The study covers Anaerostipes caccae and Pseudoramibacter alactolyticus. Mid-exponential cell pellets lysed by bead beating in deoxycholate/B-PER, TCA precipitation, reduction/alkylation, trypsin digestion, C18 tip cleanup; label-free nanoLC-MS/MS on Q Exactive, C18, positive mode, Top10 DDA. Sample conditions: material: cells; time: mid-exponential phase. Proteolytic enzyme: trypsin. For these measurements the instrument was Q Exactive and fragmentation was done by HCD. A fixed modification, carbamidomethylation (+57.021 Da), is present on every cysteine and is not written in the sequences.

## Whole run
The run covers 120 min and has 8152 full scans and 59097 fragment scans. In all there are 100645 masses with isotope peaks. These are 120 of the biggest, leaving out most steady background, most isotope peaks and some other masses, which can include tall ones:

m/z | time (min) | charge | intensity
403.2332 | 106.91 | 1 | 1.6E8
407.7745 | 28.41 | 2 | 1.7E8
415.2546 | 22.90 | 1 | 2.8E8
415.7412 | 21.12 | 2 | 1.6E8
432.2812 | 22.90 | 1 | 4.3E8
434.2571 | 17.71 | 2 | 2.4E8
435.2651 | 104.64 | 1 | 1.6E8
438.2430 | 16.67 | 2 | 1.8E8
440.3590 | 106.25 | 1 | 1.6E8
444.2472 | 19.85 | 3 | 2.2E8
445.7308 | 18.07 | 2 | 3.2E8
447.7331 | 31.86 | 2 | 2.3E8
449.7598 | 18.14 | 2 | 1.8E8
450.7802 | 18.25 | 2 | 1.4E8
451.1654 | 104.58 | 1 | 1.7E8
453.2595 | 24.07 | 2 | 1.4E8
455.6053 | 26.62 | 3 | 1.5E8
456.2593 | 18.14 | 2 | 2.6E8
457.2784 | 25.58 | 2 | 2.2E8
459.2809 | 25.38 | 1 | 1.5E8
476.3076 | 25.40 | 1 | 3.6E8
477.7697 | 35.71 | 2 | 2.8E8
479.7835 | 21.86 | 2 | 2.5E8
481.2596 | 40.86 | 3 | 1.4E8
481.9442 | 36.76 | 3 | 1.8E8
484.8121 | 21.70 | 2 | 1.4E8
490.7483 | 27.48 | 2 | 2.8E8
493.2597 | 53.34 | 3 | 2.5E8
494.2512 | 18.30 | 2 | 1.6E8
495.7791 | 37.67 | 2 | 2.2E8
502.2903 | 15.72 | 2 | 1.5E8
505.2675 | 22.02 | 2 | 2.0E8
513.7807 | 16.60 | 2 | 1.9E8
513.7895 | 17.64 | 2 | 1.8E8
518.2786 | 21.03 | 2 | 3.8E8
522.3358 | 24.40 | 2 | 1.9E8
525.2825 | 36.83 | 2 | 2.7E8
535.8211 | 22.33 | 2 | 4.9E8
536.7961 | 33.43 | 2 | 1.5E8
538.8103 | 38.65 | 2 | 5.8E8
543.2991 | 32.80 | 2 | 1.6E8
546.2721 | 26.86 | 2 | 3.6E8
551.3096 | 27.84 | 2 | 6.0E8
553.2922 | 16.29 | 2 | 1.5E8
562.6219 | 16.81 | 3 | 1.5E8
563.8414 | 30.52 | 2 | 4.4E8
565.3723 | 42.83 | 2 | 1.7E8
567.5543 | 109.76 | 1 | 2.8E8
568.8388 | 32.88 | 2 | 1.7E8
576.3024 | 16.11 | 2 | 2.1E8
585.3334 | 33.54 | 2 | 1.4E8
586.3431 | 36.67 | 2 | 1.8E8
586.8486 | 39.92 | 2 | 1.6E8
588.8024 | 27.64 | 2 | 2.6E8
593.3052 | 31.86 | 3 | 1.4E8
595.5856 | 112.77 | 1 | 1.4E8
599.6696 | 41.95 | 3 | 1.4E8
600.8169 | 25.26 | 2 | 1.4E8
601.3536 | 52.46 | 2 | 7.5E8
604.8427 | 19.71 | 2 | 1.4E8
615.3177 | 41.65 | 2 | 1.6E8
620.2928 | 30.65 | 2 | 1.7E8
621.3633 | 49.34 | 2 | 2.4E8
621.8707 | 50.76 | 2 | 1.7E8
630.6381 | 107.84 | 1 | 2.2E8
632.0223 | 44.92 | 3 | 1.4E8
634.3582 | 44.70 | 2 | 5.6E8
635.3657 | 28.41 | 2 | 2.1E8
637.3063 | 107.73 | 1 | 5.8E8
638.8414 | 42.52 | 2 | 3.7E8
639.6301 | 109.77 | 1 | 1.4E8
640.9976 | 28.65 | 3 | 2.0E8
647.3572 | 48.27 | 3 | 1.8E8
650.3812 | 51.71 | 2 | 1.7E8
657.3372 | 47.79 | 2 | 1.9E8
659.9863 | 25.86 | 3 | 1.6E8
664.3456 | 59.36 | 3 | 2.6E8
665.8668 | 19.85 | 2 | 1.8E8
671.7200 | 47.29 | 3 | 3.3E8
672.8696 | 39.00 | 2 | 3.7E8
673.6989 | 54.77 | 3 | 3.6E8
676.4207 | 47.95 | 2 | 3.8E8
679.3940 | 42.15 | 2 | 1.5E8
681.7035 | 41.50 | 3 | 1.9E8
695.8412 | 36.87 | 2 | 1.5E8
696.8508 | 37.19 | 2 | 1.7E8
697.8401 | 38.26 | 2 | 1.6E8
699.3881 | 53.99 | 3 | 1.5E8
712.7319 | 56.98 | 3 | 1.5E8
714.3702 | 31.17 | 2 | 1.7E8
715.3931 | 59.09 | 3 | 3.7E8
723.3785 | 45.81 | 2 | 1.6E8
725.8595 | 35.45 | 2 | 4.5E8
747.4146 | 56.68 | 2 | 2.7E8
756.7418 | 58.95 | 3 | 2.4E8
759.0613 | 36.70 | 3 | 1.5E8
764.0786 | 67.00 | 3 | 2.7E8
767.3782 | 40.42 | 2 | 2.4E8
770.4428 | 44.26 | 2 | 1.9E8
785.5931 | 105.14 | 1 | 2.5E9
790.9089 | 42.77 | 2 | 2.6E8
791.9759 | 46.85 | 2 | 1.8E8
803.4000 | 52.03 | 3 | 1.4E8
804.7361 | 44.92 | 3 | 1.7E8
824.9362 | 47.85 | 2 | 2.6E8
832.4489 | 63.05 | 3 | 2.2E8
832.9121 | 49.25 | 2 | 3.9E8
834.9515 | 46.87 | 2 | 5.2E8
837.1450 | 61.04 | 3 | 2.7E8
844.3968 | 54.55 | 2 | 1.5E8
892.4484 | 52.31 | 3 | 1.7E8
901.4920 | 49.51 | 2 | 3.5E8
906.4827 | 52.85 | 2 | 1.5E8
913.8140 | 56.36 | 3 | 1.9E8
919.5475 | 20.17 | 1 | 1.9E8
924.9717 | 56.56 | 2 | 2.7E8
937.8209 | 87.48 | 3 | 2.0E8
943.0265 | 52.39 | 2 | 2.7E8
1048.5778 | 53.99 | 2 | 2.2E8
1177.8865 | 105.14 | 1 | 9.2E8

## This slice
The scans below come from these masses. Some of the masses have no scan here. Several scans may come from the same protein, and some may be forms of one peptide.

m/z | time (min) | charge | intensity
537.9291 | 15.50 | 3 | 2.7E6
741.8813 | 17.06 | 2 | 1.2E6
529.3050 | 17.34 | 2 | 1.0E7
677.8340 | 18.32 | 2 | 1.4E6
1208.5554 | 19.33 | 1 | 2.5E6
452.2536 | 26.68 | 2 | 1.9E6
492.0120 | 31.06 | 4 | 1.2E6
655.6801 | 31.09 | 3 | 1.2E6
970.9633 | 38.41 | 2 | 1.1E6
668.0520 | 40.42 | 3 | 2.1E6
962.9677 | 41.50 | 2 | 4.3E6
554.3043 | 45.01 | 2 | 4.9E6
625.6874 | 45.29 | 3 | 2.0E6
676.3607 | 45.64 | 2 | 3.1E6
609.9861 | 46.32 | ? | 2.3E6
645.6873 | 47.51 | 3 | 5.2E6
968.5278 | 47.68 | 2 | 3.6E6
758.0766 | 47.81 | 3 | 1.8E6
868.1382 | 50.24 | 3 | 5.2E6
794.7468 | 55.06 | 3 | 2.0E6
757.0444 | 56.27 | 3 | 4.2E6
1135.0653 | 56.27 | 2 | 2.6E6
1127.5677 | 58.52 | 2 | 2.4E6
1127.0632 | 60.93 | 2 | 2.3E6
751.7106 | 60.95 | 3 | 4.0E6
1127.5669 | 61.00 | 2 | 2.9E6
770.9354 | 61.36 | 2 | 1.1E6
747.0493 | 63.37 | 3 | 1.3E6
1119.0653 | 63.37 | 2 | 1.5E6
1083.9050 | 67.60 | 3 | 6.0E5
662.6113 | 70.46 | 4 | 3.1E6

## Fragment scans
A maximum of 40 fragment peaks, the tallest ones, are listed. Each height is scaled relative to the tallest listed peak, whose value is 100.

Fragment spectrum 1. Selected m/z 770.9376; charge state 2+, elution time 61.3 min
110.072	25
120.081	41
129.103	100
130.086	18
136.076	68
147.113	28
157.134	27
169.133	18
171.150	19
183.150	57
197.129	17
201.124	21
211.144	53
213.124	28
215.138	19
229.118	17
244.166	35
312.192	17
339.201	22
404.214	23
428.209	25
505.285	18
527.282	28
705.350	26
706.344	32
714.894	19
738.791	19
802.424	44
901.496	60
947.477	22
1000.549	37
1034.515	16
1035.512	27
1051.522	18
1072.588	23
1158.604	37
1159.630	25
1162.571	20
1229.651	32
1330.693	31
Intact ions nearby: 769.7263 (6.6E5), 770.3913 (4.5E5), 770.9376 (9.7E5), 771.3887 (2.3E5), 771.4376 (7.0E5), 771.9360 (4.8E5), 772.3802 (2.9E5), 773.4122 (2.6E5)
Interpreted peaks: 129.103 y1-H2O, 901.496 y9, 183.150 a2, 211.144 b2, 802.424 y8, 1000.549 y10, 527.282 internal-PTASAV, 147.113 y1, 404.214 y4, 201.124 y2-NH3, 130.086 y1-NH3, 312.192 b3
Sequence: LPTASAVVADVIDAAK, 90%

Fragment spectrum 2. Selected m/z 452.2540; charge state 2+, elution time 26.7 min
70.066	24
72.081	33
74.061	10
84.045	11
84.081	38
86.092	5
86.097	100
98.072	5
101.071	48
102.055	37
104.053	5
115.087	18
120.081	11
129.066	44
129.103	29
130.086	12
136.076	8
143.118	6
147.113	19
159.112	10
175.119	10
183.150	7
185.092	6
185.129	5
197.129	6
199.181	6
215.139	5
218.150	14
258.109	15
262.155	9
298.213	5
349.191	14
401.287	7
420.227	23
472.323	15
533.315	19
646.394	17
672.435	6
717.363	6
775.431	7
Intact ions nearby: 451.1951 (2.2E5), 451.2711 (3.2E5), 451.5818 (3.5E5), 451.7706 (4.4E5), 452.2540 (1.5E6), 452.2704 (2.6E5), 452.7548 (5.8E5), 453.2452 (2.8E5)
Interpreted peaks: 86.097 immonium L/I, 101.071 a2, 129.066 b2, 84.081 immonium K-NH3, 102.055 immonium E, 129.103 y1-H2O, 420.227 y4, 147.113 y1, 533.315 y5, 646.394 y6, 258.109 b3, 349.191 y3, 218.150 y2, 130.086 y1-NH3, 84.045 immonium E-H2O, 775.431 y7, 298.213 internal-LLA, 104.053 immonium M, 185.129 internal-LA
Sequence: GAELLAMAK, 99%

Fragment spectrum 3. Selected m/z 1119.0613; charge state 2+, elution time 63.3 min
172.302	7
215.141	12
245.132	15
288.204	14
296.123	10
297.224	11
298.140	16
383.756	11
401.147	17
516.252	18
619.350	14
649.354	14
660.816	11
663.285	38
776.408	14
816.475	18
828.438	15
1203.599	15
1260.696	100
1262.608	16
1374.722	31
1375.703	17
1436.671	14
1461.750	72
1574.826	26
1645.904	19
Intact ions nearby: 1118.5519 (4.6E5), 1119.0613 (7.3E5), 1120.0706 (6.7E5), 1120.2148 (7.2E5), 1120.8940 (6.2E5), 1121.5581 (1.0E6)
Interpreted peaks: 1260.696 y12, 1461.750 y14, 663.285 b6, 1374.722 y13, 1574.826 y15, 1645.904 y16, 816.475 y8, 298.140 internal-PEA, 245.132 b2
Sequence: MLSEMAISNPEAFTALVDVAK, 90%

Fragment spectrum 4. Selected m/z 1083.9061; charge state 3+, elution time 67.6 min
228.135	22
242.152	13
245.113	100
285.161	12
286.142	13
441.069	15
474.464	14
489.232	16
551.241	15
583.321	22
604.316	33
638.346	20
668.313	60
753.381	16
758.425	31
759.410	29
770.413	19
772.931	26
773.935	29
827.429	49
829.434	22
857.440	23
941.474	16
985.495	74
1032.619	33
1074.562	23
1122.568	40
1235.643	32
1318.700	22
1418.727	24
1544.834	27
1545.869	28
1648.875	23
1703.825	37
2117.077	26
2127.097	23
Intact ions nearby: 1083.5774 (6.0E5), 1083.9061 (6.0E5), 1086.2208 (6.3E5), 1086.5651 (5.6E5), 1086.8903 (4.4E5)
Interpreted peaks: 985.495 y11, 1122.568 y12, 1703.825 b15, 1235.643 y13, 1544.834 y16, 772.931 y16(2+), 857.440 y9, 770.413 y8, 753.381 y8-NH3
Sequence: LDFDRLAEISEEVSVPLVLHGASGVPGDAVR as its M+2 isotope, 60%

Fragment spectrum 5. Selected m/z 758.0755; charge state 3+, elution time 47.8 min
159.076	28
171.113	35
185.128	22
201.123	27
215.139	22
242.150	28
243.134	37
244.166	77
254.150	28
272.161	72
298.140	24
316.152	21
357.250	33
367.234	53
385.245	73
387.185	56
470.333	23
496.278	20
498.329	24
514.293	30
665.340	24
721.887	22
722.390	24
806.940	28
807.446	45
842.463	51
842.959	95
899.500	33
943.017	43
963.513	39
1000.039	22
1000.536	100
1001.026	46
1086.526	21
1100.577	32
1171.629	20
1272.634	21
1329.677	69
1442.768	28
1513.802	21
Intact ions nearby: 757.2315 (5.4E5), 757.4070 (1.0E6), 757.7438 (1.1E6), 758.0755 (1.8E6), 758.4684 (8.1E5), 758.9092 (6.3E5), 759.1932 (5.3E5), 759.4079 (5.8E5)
Interpreted peaks: 1000.536 y19(2+)+i, 842.959 y16(2+)+i, 244.166 y2, 272.161 b3, 1329.677 y12, 387.185 b4, 842.463 y16(2+), 807.446 y15(2+)+i, 963.513 y8, 171.113 internal-GI, 1100.577 y9, 806.940 y15(2+), 242.150 internal-AVA, 1442.768 y13, 159.076 b2, 254.150 b3-H2O, 201.123 internal-SL, 665.340 y12(2+), 298.140 internal-IDS-H2O, 722.390 y13(2+)+i, 185.128 internal-LA, 1000.039 y19(2+), 721.887 y13(2+), 1513.802 y14, 316.152 internal-IDS, 1171.629 y10
Sequence: TGIDSLAVAIGTAHGLYKEEPK as its M+2 isotope, 99%

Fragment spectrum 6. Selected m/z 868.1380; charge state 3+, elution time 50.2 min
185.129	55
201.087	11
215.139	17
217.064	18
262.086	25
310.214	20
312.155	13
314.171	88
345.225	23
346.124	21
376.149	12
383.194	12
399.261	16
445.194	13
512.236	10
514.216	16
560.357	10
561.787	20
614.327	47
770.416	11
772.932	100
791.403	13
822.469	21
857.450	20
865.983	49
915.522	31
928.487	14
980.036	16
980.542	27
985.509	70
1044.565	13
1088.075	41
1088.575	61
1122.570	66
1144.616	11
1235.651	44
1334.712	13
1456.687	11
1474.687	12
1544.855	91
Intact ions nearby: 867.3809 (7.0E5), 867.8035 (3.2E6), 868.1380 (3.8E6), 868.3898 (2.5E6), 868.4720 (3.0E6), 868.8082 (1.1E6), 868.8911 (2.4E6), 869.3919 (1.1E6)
Interpreted peaks: 772.932 y16(2+), 1544.855 y16, 314.171 b3, 985.509 y11, 1122.570 y12, 1088.575 y22(2+)+i, 185.129 b2, 865.983 y18(2+), 614.327 y6, 1235.651 y13, 1088.075 y22(2+), 915.522 y19(2+), 980.542 y20(2+)+i, 345.225 y3, 346.124 internal-SEE, 822.469 y17(2+), 310.214 internal-VPL, 561.787 y12(2+), 857.450 y9, 980.036 y20(2+), 928.487 y10, 1334.712 y14, 1044.565 y21(2+), 445.194 internal-SEEV, 201.087 internal-AE, 770.416 y8, 1144.616 y23(2+), 560.357 internal-PLVLH
Sequence: LAEISEEVSVPLVLHGASGVPGDAVR as its M+1 isotope, 99%

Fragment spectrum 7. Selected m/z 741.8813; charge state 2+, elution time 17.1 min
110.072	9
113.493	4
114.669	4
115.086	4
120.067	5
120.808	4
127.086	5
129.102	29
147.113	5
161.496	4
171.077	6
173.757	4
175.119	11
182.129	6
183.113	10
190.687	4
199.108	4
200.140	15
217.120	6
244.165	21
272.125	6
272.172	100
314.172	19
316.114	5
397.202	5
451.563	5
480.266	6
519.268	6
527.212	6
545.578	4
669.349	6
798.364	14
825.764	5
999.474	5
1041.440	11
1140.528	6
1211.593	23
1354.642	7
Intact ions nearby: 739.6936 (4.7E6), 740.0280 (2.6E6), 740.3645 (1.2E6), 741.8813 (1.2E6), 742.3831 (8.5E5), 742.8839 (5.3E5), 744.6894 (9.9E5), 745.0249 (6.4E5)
Interpreted peaks: 272.172 y2, 1211.593 b11, 798.364 y7, 175.119 y1, 1354.642 y12, 1140.528 y10, 527.212 internal-PEAND
Sequence: KTLVENPEANDPR, 99%

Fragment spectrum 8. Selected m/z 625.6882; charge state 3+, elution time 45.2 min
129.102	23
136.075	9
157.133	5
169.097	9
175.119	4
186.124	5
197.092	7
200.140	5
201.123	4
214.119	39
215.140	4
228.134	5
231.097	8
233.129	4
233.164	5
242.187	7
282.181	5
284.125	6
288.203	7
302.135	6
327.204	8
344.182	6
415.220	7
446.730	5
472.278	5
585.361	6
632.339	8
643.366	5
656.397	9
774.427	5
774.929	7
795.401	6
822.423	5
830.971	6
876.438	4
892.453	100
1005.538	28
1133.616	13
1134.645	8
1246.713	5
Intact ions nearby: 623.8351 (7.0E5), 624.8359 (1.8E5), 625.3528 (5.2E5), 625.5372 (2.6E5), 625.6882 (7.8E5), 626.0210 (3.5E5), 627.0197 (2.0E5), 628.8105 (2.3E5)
Interpreted peaks: 892.453 y7, 214.119 b2, 1005.538 y8, 136.075 immonium Y, 231.097 internal-TE, 632.339 y5, 327.204 b3, 242.187 internal-LK, 197.092 b2-NH3, 774.929 y13(2+)+i, 288.203 y2, 415.220 internal-IATE, 830.971 y14(2+), 302.135 internal-ATE, 795.401 y6, 344.182 internal-TEL, 284.125 internal-ATE-H2O, 200.140 internal-NI-CO, 228.134 internal-NI, 774.427 y13(2+), 446.730 y7(2+), 186.124 a2, 472.278 internal-TELK, 1246.713 y10, 175.119 y1
Sequence: VNIATELKIPYSQELR as its M+1 isotope, 99%

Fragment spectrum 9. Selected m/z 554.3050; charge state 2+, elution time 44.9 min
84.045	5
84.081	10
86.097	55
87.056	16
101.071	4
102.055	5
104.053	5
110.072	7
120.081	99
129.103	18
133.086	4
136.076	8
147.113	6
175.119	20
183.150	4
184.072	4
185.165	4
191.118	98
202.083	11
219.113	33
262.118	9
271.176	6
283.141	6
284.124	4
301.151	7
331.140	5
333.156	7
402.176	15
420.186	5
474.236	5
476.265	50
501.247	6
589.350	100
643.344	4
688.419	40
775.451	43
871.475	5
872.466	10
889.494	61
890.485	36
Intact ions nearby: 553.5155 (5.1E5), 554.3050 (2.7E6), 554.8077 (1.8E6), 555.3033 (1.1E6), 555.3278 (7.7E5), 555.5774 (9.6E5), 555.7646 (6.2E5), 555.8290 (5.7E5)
Interpreted peaks: 589.350 y5, 120.081 immonium F, 191.118 a2, 889.494 y8, 86.097 immonium L/I, 476.265 y4, 775.451 y7, 688.419 y6, 219.113 b2, 175.119 y1, 87.056 immonium N, 402.176 b4-H2O, 202.083 internal-NS, 872.466 y8-NH3, 262.118 internal-FN, 333.156 b3, 301.151 internal-NSV, 271.176 y2-NH3, 283.141 internal-NSV-H2O, 501.247 b5-H2O, 104.053 immonium M, 420.186 b4, 184.072 internal-NS-H2O
Sequence: AFNSVLGMIR, 99%

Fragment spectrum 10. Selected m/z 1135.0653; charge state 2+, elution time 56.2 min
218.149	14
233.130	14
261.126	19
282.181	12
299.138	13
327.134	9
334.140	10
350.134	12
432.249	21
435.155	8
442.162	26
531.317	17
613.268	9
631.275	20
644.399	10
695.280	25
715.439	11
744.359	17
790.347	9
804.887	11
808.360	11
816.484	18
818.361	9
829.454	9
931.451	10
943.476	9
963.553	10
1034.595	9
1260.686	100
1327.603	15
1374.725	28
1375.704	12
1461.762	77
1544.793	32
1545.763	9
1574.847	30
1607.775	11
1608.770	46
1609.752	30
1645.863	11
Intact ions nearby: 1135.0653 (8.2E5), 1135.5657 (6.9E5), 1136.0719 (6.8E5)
Relative to scan 3, this peptide measures about 32.01 Da heavier. Shared peaks include that scan's y8, y12, y13, y14 and y15. Shifted by that mass: that scan's b6 to 695.280.
Interpreted peaks: 1260.686 y12, 1461.762 y14, 1574.847 y15, 1374.725 y13, 695.280 b6, 432.249 y4, 631.275 b6-CH4SO, 261.126 b2, 816.484 y8, 531.317 y5, 744.359 b7-CH4SO, 233.130 a2, 218.149 y2, 299.138 internal-SNP, 808.360 b7, 1645.863 y16, 715.439 y7, 644.399 y6, 963.553 y9, 790.347 b7-H2O, 1034.595 y10, 435.155 internal-SEM[+15.9949]A
Sequence: M[+15.9949]LSEM[+15.9949]AISNPEAFTALVDVAK, 99%

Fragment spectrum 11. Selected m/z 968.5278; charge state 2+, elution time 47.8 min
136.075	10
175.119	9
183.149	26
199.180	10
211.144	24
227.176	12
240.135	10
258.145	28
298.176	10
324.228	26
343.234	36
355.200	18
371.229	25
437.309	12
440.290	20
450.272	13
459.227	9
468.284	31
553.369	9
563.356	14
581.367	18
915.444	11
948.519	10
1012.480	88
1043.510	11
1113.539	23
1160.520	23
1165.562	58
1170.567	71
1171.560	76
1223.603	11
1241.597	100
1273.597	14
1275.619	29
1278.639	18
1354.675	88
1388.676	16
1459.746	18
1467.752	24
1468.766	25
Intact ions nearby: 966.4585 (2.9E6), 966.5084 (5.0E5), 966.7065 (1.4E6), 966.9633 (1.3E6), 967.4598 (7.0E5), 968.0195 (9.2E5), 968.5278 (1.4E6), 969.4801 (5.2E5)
Interpreted peaks: 1241.597 y12, 1354.675 y13, 1012.480 y9, 1170.567 y11, 468.284 b5, 258.145 b3, 324.228 internal-PII, 183.149 internal-PI-CO, 1468.766 y14+i, 1467.752 y14, 211.144 internal-PI, 1113.539 y10, 440.290 a5, 581.367 b6, 355.200 b4, 563.356 b6-H2O, 450.272 b5-H2O, 227.176 internal-II, 915.444 y8, 1223.603 y12-H2O, 199.180 internal-II-CO, 298.176 internal-SPI, 136.075 immonium Y, 240.135 b3-H2O, 553.369 a6, 175.119 y1
Sequence: LGSPIILAGTPGTFSYANR as its M+1 isotope, 99%

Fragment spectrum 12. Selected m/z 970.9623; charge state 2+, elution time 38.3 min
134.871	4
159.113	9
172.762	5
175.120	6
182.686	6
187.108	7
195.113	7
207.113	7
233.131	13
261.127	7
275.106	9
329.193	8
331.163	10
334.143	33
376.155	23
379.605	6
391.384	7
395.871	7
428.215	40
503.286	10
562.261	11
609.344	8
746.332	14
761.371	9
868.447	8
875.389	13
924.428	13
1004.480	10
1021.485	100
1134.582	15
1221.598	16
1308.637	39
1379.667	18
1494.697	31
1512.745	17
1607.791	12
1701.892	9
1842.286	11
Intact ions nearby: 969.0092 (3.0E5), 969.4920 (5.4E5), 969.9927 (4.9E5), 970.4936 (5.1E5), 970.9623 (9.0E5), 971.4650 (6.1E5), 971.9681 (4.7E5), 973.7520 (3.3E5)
Interpreted peaks: 1021.485 y8, 1308.637 y11, 334.143 b3, 1494.697 y13, 376.155 internal-M[+15.9949]ID, 1379.667 y12, 1221.598 y10, 1134.582 y9, 746.332 internal-PYEENI, 233.131 internal-M[+15.9949]I-CO, 924.428 y7, 1607.791 y14, 562.261 b5, 503.286 y4, 159.113 a2, 761.371 y6, 187.108 b2, 261.127 internal-M[+15.9949]I
Sequence: SVM[+15.9949]IDASSLPYEENIEK, 99%

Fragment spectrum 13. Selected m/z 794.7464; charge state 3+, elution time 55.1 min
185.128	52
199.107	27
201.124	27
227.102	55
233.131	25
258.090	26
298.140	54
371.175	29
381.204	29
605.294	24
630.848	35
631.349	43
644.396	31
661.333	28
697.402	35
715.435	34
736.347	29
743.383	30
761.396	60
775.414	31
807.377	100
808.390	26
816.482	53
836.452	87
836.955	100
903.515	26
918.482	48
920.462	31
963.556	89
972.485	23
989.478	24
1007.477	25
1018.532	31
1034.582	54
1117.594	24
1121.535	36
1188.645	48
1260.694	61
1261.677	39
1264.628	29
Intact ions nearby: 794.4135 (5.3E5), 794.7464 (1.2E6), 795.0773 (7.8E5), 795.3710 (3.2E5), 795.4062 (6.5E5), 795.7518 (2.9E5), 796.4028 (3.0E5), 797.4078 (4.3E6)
Interpreted peaks: 807.377 b7, 963.556 y9, 1260.694 y12, 298.140 internal-PEA, 1034.582 y10, 816.482 y8, 631.349 y12(2+)+i, 1121.535 b10, 630.848 y12(2+), 715.435 y7, 644.396 y6, 920.462 b8, 736.347 b6, 201.124 y2-NH3, 1007.477 b9, 605.294 b5, 989.478 b9-H2O
Sequence: KM[+15.9949]LSEMAISNPEAFTALVDVAK as its M+1 isotope, 90%; else KMLSEM[+15.9949]AISNPEAFTALVDVAK as its M+1 isotope, 5%

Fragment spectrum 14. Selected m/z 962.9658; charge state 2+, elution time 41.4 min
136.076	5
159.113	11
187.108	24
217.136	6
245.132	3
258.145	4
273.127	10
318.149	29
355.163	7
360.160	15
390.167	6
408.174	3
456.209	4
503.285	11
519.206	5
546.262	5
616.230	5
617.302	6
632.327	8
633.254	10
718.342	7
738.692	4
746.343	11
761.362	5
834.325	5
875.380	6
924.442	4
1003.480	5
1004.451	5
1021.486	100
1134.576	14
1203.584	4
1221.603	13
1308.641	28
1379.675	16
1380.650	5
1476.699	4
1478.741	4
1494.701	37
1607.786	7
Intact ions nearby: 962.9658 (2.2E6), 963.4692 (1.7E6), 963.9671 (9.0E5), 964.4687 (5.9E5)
Compared with scan 12, the neutral mass is about 15.99 Da lighter. Recurring here: scan 12's y7, y8, y9, y10, y11, y12, y13 and y14. Moved by the same mass: that scan's b3 to 318.149, b5 to 546.262.
Interpreted peaks: 1021.486 y8, 1494.701 y13, 318.149 b3, 1308.641 y11, 187.108 b2, 1379.675 y12, 360.160 internal-MID, 1134.576 y9, 1221.603 y10, 746.343 internal-PYEENI, 503.285 y4, 159.113 a2, 633.254 internal-PYEEN, 632.327 y5, 1607.786 y14, 617.302 b6, 217.136 internal-MI-CO, 390.167 internal-PYE, 136.076 immonium Y, 1003.480 y8-H2O, 546.262 b5, 1203.584 y10-H2O, 1476.699 y13-H2O, 258.145 y2-H2O, 924.442 y7, 245.132 internal-MI
Sequence: SVMIDASSLPYEENIEK, 99%

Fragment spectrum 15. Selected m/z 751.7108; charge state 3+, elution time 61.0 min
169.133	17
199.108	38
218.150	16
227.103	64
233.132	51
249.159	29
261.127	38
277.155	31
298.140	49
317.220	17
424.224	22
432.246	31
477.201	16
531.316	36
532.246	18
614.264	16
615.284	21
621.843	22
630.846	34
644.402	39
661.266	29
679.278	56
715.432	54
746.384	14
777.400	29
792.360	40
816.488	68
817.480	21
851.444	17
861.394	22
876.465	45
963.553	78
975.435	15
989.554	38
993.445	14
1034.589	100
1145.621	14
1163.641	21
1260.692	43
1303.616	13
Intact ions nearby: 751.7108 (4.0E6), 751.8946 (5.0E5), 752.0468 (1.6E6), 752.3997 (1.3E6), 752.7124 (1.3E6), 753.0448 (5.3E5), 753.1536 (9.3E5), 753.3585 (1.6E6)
Relative to scan 10, this peptide measures about 16.01 Da lighter. Recurring here: scan 10's y4, y5, y6, y7, y8, y9, y10 and y12. Moved by the same mass: that scan's b6 to 679.278, b7 to 792.360.
Interpreted peaks: 1034.589 y10, 963.553 y9, 816.488 y8, 227.103 internal-PE, 679.278 b6, 715.432 y7, 233.132 a2, 298.140 internal-PEA, 1260.692 y12, 792.360 b7, 644.402 y6, 199.108 internal-PE-CO, 261.127 b2, 531.316 y5, 630.846 y12(2+), 432.246 y4, 661.266 b6-H2O, 621.843 y12-H2O(2+), 861.394 b8-H2O, 1163.641 y11, 615.284 b6-CH4SO, 317.220 y3, 477.201 b4, 218.150 y2, 975.435 b9-H2O, 993.445 b9, 1145.621 y11-H2O
Sequence: M[+15.9949]LSEMAISNPEAFTALVDVAK, 99%

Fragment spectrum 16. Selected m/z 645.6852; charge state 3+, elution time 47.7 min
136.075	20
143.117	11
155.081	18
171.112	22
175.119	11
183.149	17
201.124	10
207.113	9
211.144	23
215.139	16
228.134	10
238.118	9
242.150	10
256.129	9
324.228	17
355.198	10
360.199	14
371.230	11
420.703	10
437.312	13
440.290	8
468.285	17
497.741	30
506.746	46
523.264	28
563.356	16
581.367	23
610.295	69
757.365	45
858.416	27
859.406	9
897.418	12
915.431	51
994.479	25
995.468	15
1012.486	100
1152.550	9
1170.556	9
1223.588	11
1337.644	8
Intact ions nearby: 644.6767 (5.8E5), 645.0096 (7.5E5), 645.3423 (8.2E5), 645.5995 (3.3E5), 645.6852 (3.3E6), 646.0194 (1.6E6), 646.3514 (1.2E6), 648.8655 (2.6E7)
Interpreted peaks: 1012.486 y9, 610.295 y5, 915.431 y8, 506.746 y9(2+), 757.365 y6, 497.741 y9-H2O(2+), 523.264 y4, 858.416 y7, 994.479 y9-H2O, 581.367 b6, 211.144 internal-PI, 171.112 b2, 136.075 immonium Y, 155.081 internal-PG, 183.149 internal-PI-CO, 324.228 internal-PII, 468.285 b5, 563.356 b6-H2O, 995.468 y9-NH3, 360.199 y3, 437.312 internal-PIIL, 897.418 y8-H2O, 175.119 y1, 1223.588 y12-H2O, 143.117 a2, 355.198 b4, 420.703 y7-H2O(2+), 242.150 internal-LAG, 1152.550 y11-H2O, 256.129 internal-GTP, 1170.556 y11, 238.118 internal-GTP-H2O, 440.290 a5, 1337.644 y13-NH3
Sequence: LGSPIILAGTPGTFSYANR, 99%

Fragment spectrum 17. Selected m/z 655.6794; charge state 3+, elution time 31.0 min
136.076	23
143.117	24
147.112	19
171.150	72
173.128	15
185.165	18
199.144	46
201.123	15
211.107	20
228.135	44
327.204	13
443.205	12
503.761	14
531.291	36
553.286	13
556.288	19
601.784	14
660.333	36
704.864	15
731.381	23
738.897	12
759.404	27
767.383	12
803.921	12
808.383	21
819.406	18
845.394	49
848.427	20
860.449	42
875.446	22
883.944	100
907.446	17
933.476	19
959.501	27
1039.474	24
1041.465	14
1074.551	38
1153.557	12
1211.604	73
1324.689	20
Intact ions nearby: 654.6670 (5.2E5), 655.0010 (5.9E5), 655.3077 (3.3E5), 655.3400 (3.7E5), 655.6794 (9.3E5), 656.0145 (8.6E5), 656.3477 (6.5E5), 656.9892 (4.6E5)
Interpreted peaks: 883.944 y16(2+), 1211.604 y11, 171.150 a2, 199.144 b2, 860.449 y8, 1074.551 y10, 660.333 y6, 531.291 y5, 959.501 y9, 759.404 y7, 136.076 immonium Y, 731.381 y13(2+), 875.446 y16-NH3(2+), 848.427 y15(2+), 1324.689 y12, 933.476 y17(2+), 173.128 internal-VT-CO, 201.123 internal-VT, 503.761 b9(2+), 553.286 b10(2+), 443.205 internal-AYAH
Sequence: VVAYAHLHDVTVEGELGR, 99%

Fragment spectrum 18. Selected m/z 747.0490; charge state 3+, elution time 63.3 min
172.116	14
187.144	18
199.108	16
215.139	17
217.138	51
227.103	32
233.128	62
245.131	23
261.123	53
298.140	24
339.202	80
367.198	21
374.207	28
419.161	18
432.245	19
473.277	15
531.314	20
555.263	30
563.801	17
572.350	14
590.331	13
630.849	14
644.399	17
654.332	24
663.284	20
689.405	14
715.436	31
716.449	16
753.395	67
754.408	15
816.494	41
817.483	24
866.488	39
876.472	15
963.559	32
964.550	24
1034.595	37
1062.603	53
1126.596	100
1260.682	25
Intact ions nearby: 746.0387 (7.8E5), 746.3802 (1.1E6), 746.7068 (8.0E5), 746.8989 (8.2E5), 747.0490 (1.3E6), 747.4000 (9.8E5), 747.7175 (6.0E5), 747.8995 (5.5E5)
Interpreted peaks: 217.138 a2, 816.494 y8, 1034.595 y10, 963.559 y9, 715.436 y7, 1260.682 y12, 298.140 internal-PEA, 245.131 b2, 531.314 y5, 663.284 b6, 432.245 y4, 419.161 internal-SEMA, 644.399 y6, 473.277 y9-H2O(2+), 630.849 y12(2+)
Sequence: MLSEMAISNPEAFTALVDVAK as its M+2 isotope, 98%

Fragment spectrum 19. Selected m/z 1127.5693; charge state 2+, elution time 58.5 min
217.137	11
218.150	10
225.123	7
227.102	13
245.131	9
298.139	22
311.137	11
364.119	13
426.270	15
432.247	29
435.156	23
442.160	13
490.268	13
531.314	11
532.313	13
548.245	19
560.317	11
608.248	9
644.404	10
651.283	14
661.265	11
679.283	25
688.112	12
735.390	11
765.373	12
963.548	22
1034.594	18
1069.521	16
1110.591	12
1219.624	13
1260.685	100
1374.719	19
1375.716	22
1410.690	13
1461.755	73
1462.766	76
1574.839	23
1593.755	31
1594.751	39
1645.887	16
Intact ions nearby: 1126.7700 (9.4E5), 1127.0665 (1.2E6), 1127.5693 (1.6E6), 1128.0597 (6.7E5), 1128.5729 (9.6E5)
Interpreted peaks: 1260.685 y12, 1462.766 y14+i, 1461.755 y14, 432.247 y4, 679.283 b6, 1574.839 y15, 435.156 internal-SEM[+15.9949]A, 1375.716 y13+i, 963.548 y9, 298.139 internal-PEA, 1374.719 y13, 1034.594 y10, 1645.887 y16, 651.283 a6, 364.119 internal-SEM[+15.9949], 227.102 internal-PE, 532.313 y5+i, 531.314 y5, 217.137 a2, 661.265 b6-H2O, 644.404 y6, 218.150 y2, 245.131 b2, 608.248 b5
Sequence: MLSEM[+15.9949]AISNPEAFTALVDVAK as its M+1 isotope, 98%

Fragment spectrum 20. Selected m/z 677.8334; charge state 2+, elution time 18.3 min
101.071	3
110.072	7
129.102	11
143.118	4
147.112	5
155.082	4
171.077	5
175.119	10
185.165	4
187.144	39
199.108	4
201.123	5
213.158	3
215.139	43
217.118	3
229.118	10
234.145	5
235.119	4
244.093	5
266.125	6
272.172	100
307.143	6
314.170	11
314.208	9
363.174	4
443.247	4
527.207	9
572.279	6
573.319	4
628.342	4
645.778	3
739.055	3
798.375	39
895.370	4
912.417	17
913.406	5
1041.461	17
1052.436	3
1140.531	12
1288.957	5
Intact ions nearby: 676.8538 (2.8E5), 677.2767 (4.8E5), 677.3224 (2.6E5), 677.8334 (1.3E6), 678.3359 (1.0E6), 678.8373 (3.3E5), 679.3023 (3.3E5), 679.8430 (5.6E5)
Against scan 7, the neutral mass is about 128.10 Da lighter. Recurring here: that scan's y1, y2, y7 and y10.
Interpreted peaks: 272.172 y2, 215.139 b2, 187.144 a2, 798.375 y7, 912.417 y8, 1041.461 y9, 1140.531 y10, 229.118 internal-VE, 175.119 y1, 314.208 b3, 527.207 internal-PEAND, 572.279 y5, 201.123 internal-VE-CO, 244.093 internal-EN, 443.247 b4, 185.165 internal-LV-CO, 213.158 internal-LV
Sequence: TLVENPEANDPR, 99%

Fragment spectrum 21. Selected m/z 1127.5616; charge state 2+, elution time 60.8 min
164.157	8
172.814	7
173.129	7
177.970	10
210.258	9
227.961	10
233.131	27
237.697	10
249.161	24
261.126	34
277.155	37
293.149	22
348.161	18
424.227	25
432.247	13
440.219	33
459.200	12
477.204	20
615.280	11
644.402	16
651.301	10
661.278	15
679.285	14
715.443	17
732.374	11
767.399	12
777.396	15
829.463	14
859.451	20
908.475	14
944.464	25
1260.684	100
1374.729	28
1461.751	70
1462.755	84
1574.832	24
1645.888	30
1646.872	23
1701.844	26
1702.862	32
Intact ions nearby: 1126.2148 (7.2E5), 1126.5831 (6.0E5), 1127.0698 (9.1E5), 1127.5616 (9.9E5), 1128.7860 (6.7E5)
Interpreted peaks: 1260.684 y12, 1462.755 y14+i, 1461.751 y14, 261.126 b2, 1645.888 y16, 1374.729 y13, 233.131 a2, 944.464 y18-H2O(2+), 1574.832 y15, 477.204 b4, 348.161 b3, 715.443 y7, 644.402 y6, 661.278 b6-H2O, 679.285 b6, 432.247 y4, 615.280 b6-CH4SO
Sequence: M[+15.9949]LSEMAISNPEAFTALVDVAK as its M+1 isotope, 99%

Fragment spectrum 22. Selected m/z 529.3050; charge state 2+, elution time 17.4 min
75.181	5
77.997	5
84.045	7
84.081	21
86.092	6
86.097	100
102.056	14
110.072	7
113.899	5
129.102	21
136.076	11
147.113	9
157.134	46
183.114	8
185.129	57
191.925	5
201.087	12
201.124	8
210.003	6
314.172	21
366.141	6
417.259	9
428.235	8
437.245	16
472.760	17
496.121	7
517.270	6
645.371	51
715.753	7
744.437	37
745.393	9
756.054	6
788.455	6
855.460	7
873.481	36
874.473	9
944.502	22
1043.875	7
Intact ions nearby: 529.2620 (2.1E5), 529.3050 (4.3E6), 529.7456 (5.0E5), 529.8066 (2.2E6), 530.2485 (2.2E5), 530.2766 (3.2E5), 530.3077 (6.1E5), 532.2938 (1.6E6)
Interpreted peaks: 86.097 immonium L/I, 185.129 b2, 645.371 y5, 157.134 a2, 744.437 y6, 873.481 y7, 84.081 immonium K-NH3, 129.102 y1-H2O, 314.172 b3, 472.760 y8(2+), 437.245 y7(2+), 102.056 immonium E, 201.087 internal-AE, 147.113 y1, 417.259 y3, 428.235 y7-H2O(2+), 84.045 immonium E-H2O
Sequence: LAEVDINRK, 99%

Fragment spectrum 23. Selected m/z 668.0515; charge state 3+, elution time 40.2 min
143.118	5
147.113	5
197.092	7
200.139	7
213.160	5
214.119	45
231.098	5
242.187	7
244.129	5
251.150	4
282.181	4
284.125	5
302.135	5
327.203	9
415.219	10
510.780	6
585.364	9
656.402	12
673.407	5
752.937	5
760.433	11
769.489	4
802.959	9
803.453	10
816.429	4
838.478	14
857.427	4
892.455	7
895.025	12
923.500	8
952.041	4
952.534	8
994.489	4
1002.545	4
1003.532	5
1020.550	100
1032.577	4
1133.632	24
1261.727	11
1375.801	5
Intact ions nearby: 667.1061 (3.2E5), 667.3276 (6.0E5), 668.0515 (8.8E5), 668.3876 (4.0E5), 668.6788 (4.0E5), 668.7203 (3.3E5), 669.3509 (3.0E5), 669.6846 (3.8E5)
Interpreted peaks: 1020.550 y8, 214.119 b2, 1133.632 y9, 838.478 y14(2+), 895.025 y15(2+), 760.433 y6, 1261.727 y10, 415.219 internal-IATE, 327.203 b3, 802.959 y13(2+), 923.500 y7, 197.092 b2-NH3, 200.139 y3-NH3(2+), 242.187 internal-LK, 510.780 y8(2+), 284.125 internal-ATE-H2O, 1003.532 y8-NH3, 231.098 internal-TE, 147.113 y1, 302.135 internal-ATE, 673.407 y5, 952.041 y16(2+), 1002.545 y8-H2O
Sequence: VNIATELKIPYSQELRK, 99%

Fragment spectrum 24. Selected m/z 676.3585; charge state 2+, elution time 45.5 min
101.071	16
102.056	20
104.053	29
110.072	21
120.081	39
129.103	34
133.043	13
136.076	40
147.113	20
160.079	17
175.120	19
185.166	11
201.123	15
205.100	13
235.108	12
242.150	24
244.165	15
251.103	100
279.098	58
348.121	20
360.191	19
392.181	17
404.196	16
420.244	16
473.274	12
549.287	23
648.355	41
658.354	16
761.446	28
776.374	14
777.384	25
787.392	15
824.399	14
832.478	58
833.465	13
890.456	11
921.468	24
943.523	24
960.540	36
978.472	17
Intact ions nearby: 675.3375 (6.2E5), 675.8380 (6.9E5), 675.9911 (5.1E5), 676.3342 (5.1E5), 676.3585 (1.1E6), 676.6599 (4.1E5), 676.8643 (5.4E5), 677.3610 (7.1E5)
Interpreted peaks: 251.103 a2, 832.478 y8, 279.098 b2, 648.355 y6, 136.076 immonium Y, 960.540 y9, 129.103 y1-H2O, 761.446 y7, 943.523 y9-NH3, 242.150 internal-LQ, 549.287 y5, 102.056 immonium E, 147.113 y1, 392.181 b3, 420.244 y4, 101.071 immonium Q, 201.123 y2-NH3
Sequence: DYLQAIVETTAK, 99%

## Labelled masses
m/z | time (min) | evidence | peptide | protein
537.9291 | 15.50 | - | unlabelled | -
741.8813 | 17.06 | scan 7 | KTLVENPEANDPR | gatY
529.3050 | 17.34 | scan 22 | LAEVDINRK | rplT
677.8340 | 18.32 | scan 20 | TLVENPEANDPR | gatY
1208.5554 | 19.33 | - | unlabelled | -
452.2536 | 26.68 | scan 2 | GAELLAMAK | Homoserine dehydrogenase (B0MH05)
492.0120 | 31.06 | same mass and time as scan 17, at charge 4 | VVAYAHLHDVTVEGELGR | gatY
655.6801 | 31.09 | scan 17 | VVAYAHLHDVTVEGELGR | gatY
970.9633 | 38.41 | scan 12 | SVM[+15.9949]IDASSLPYEENIEK | gatY
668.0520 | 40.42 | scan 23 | VNIATELKIPYSQELRK | gatY
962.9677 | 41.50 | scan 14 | SVMIDASSLPYEENIEK | gatY
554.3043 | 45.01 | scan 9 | AFNSVLGMIR | Homoserine dehydrogenase (B0MH05)
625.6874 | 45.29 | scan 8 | VNIATELKIPYSQELR as its M+1 isotope | gatY
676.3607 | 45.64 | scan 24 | DYLQAIVETTAK | gatY
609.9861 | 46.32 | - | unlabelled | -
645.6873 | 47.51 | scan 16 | LGSPIILAGTPGTFSYANR | gatY
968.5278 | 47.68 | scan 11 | LGSPIILAGTPGTFSYANR as its M+1 isotope | gatY
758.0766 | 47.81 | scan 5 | TGIDSLAVAIGTAHGLYKEEPK as its M+2 isotope | gatY
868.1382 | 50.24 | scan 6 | LAEISEEVSVPLVLHGASGVPGDAVR as its M+1 isotope | gatY
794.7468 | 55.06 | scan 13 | KM[+15.9949]LSEMAISNPEAFTALVDVAK as its M+1 isotope (site uncertain) | rplT
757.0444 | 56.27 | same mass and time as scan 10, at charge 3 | M[+15.9949]LSEM[+15.9949]AISNPEAFTALVDVAK | rplT
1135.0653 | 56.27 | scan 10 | M[+15.9949]LSEM[+15.9949]AISNPEAFTALVDVAK | rplT
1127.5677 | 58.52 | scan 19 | MLSEM[+15.9949]AISNPEAFTALVDVAK as its M+1 isotope | rplT
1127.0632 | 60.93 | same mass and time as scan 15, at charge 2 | M[+15.9949]LSEMAISNPEAFTALVDVAK | rplT
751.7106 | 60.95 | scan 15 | M[+15.9949]LSEMAISNPEAFTALVDVAK | rplT
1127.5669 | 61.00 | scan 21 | M[+15.9949]LSEMAISNPEAFTALVDVAK as its M+1 isotope | rplT
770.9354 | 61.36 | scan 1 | LPTASAVVADVIDAAK | Homoserine dehydrogenase (B0MH05)
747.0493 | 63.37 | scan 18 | MLSEMAISNPEAFTALVDVAK as its M+2 isotope | rplT
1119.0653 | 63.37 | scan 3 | MLSEMAISNPEAFTALVDVAK | rplT
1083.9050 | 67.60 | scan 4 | LDFDRLAEISEEVSVPLVLHGASGVPGDAVR as its M+2 isotope (uncertain) | gatY, if the peptide is right
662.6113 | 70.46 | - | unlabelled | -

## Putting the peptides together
- Scans 1, 2 and 9: 3 peptides of Homoserine dehydrogenase (ANACAC_03242, B0MH05, Anaerostipes caccae). These scans cover residues 107-115, 299-314 and 391-400 of its 404 residues.
- Scans 3, 10, 13, 15, 18, 19, 21 and 22: 3 peptides of Large ribosomal subunit protein bL20 (rplT, B0MJJ6, Anaerostipes caccae). These scans cover residues 85-114 of its 118 residues.
- Scans 5, 6, 7, 8, 11, 12, 14, 16, 17, 20, 23 and 24: 10 peptides of tagatose-bisphosphate aldolase (gatY, B0MEG7, Anaerostipes caccae). These scans cover residues 44-74, 103-119, 123-140, 170-191, 197-222 and 232-260 of its 287 residues. Scan 4 may belong here too.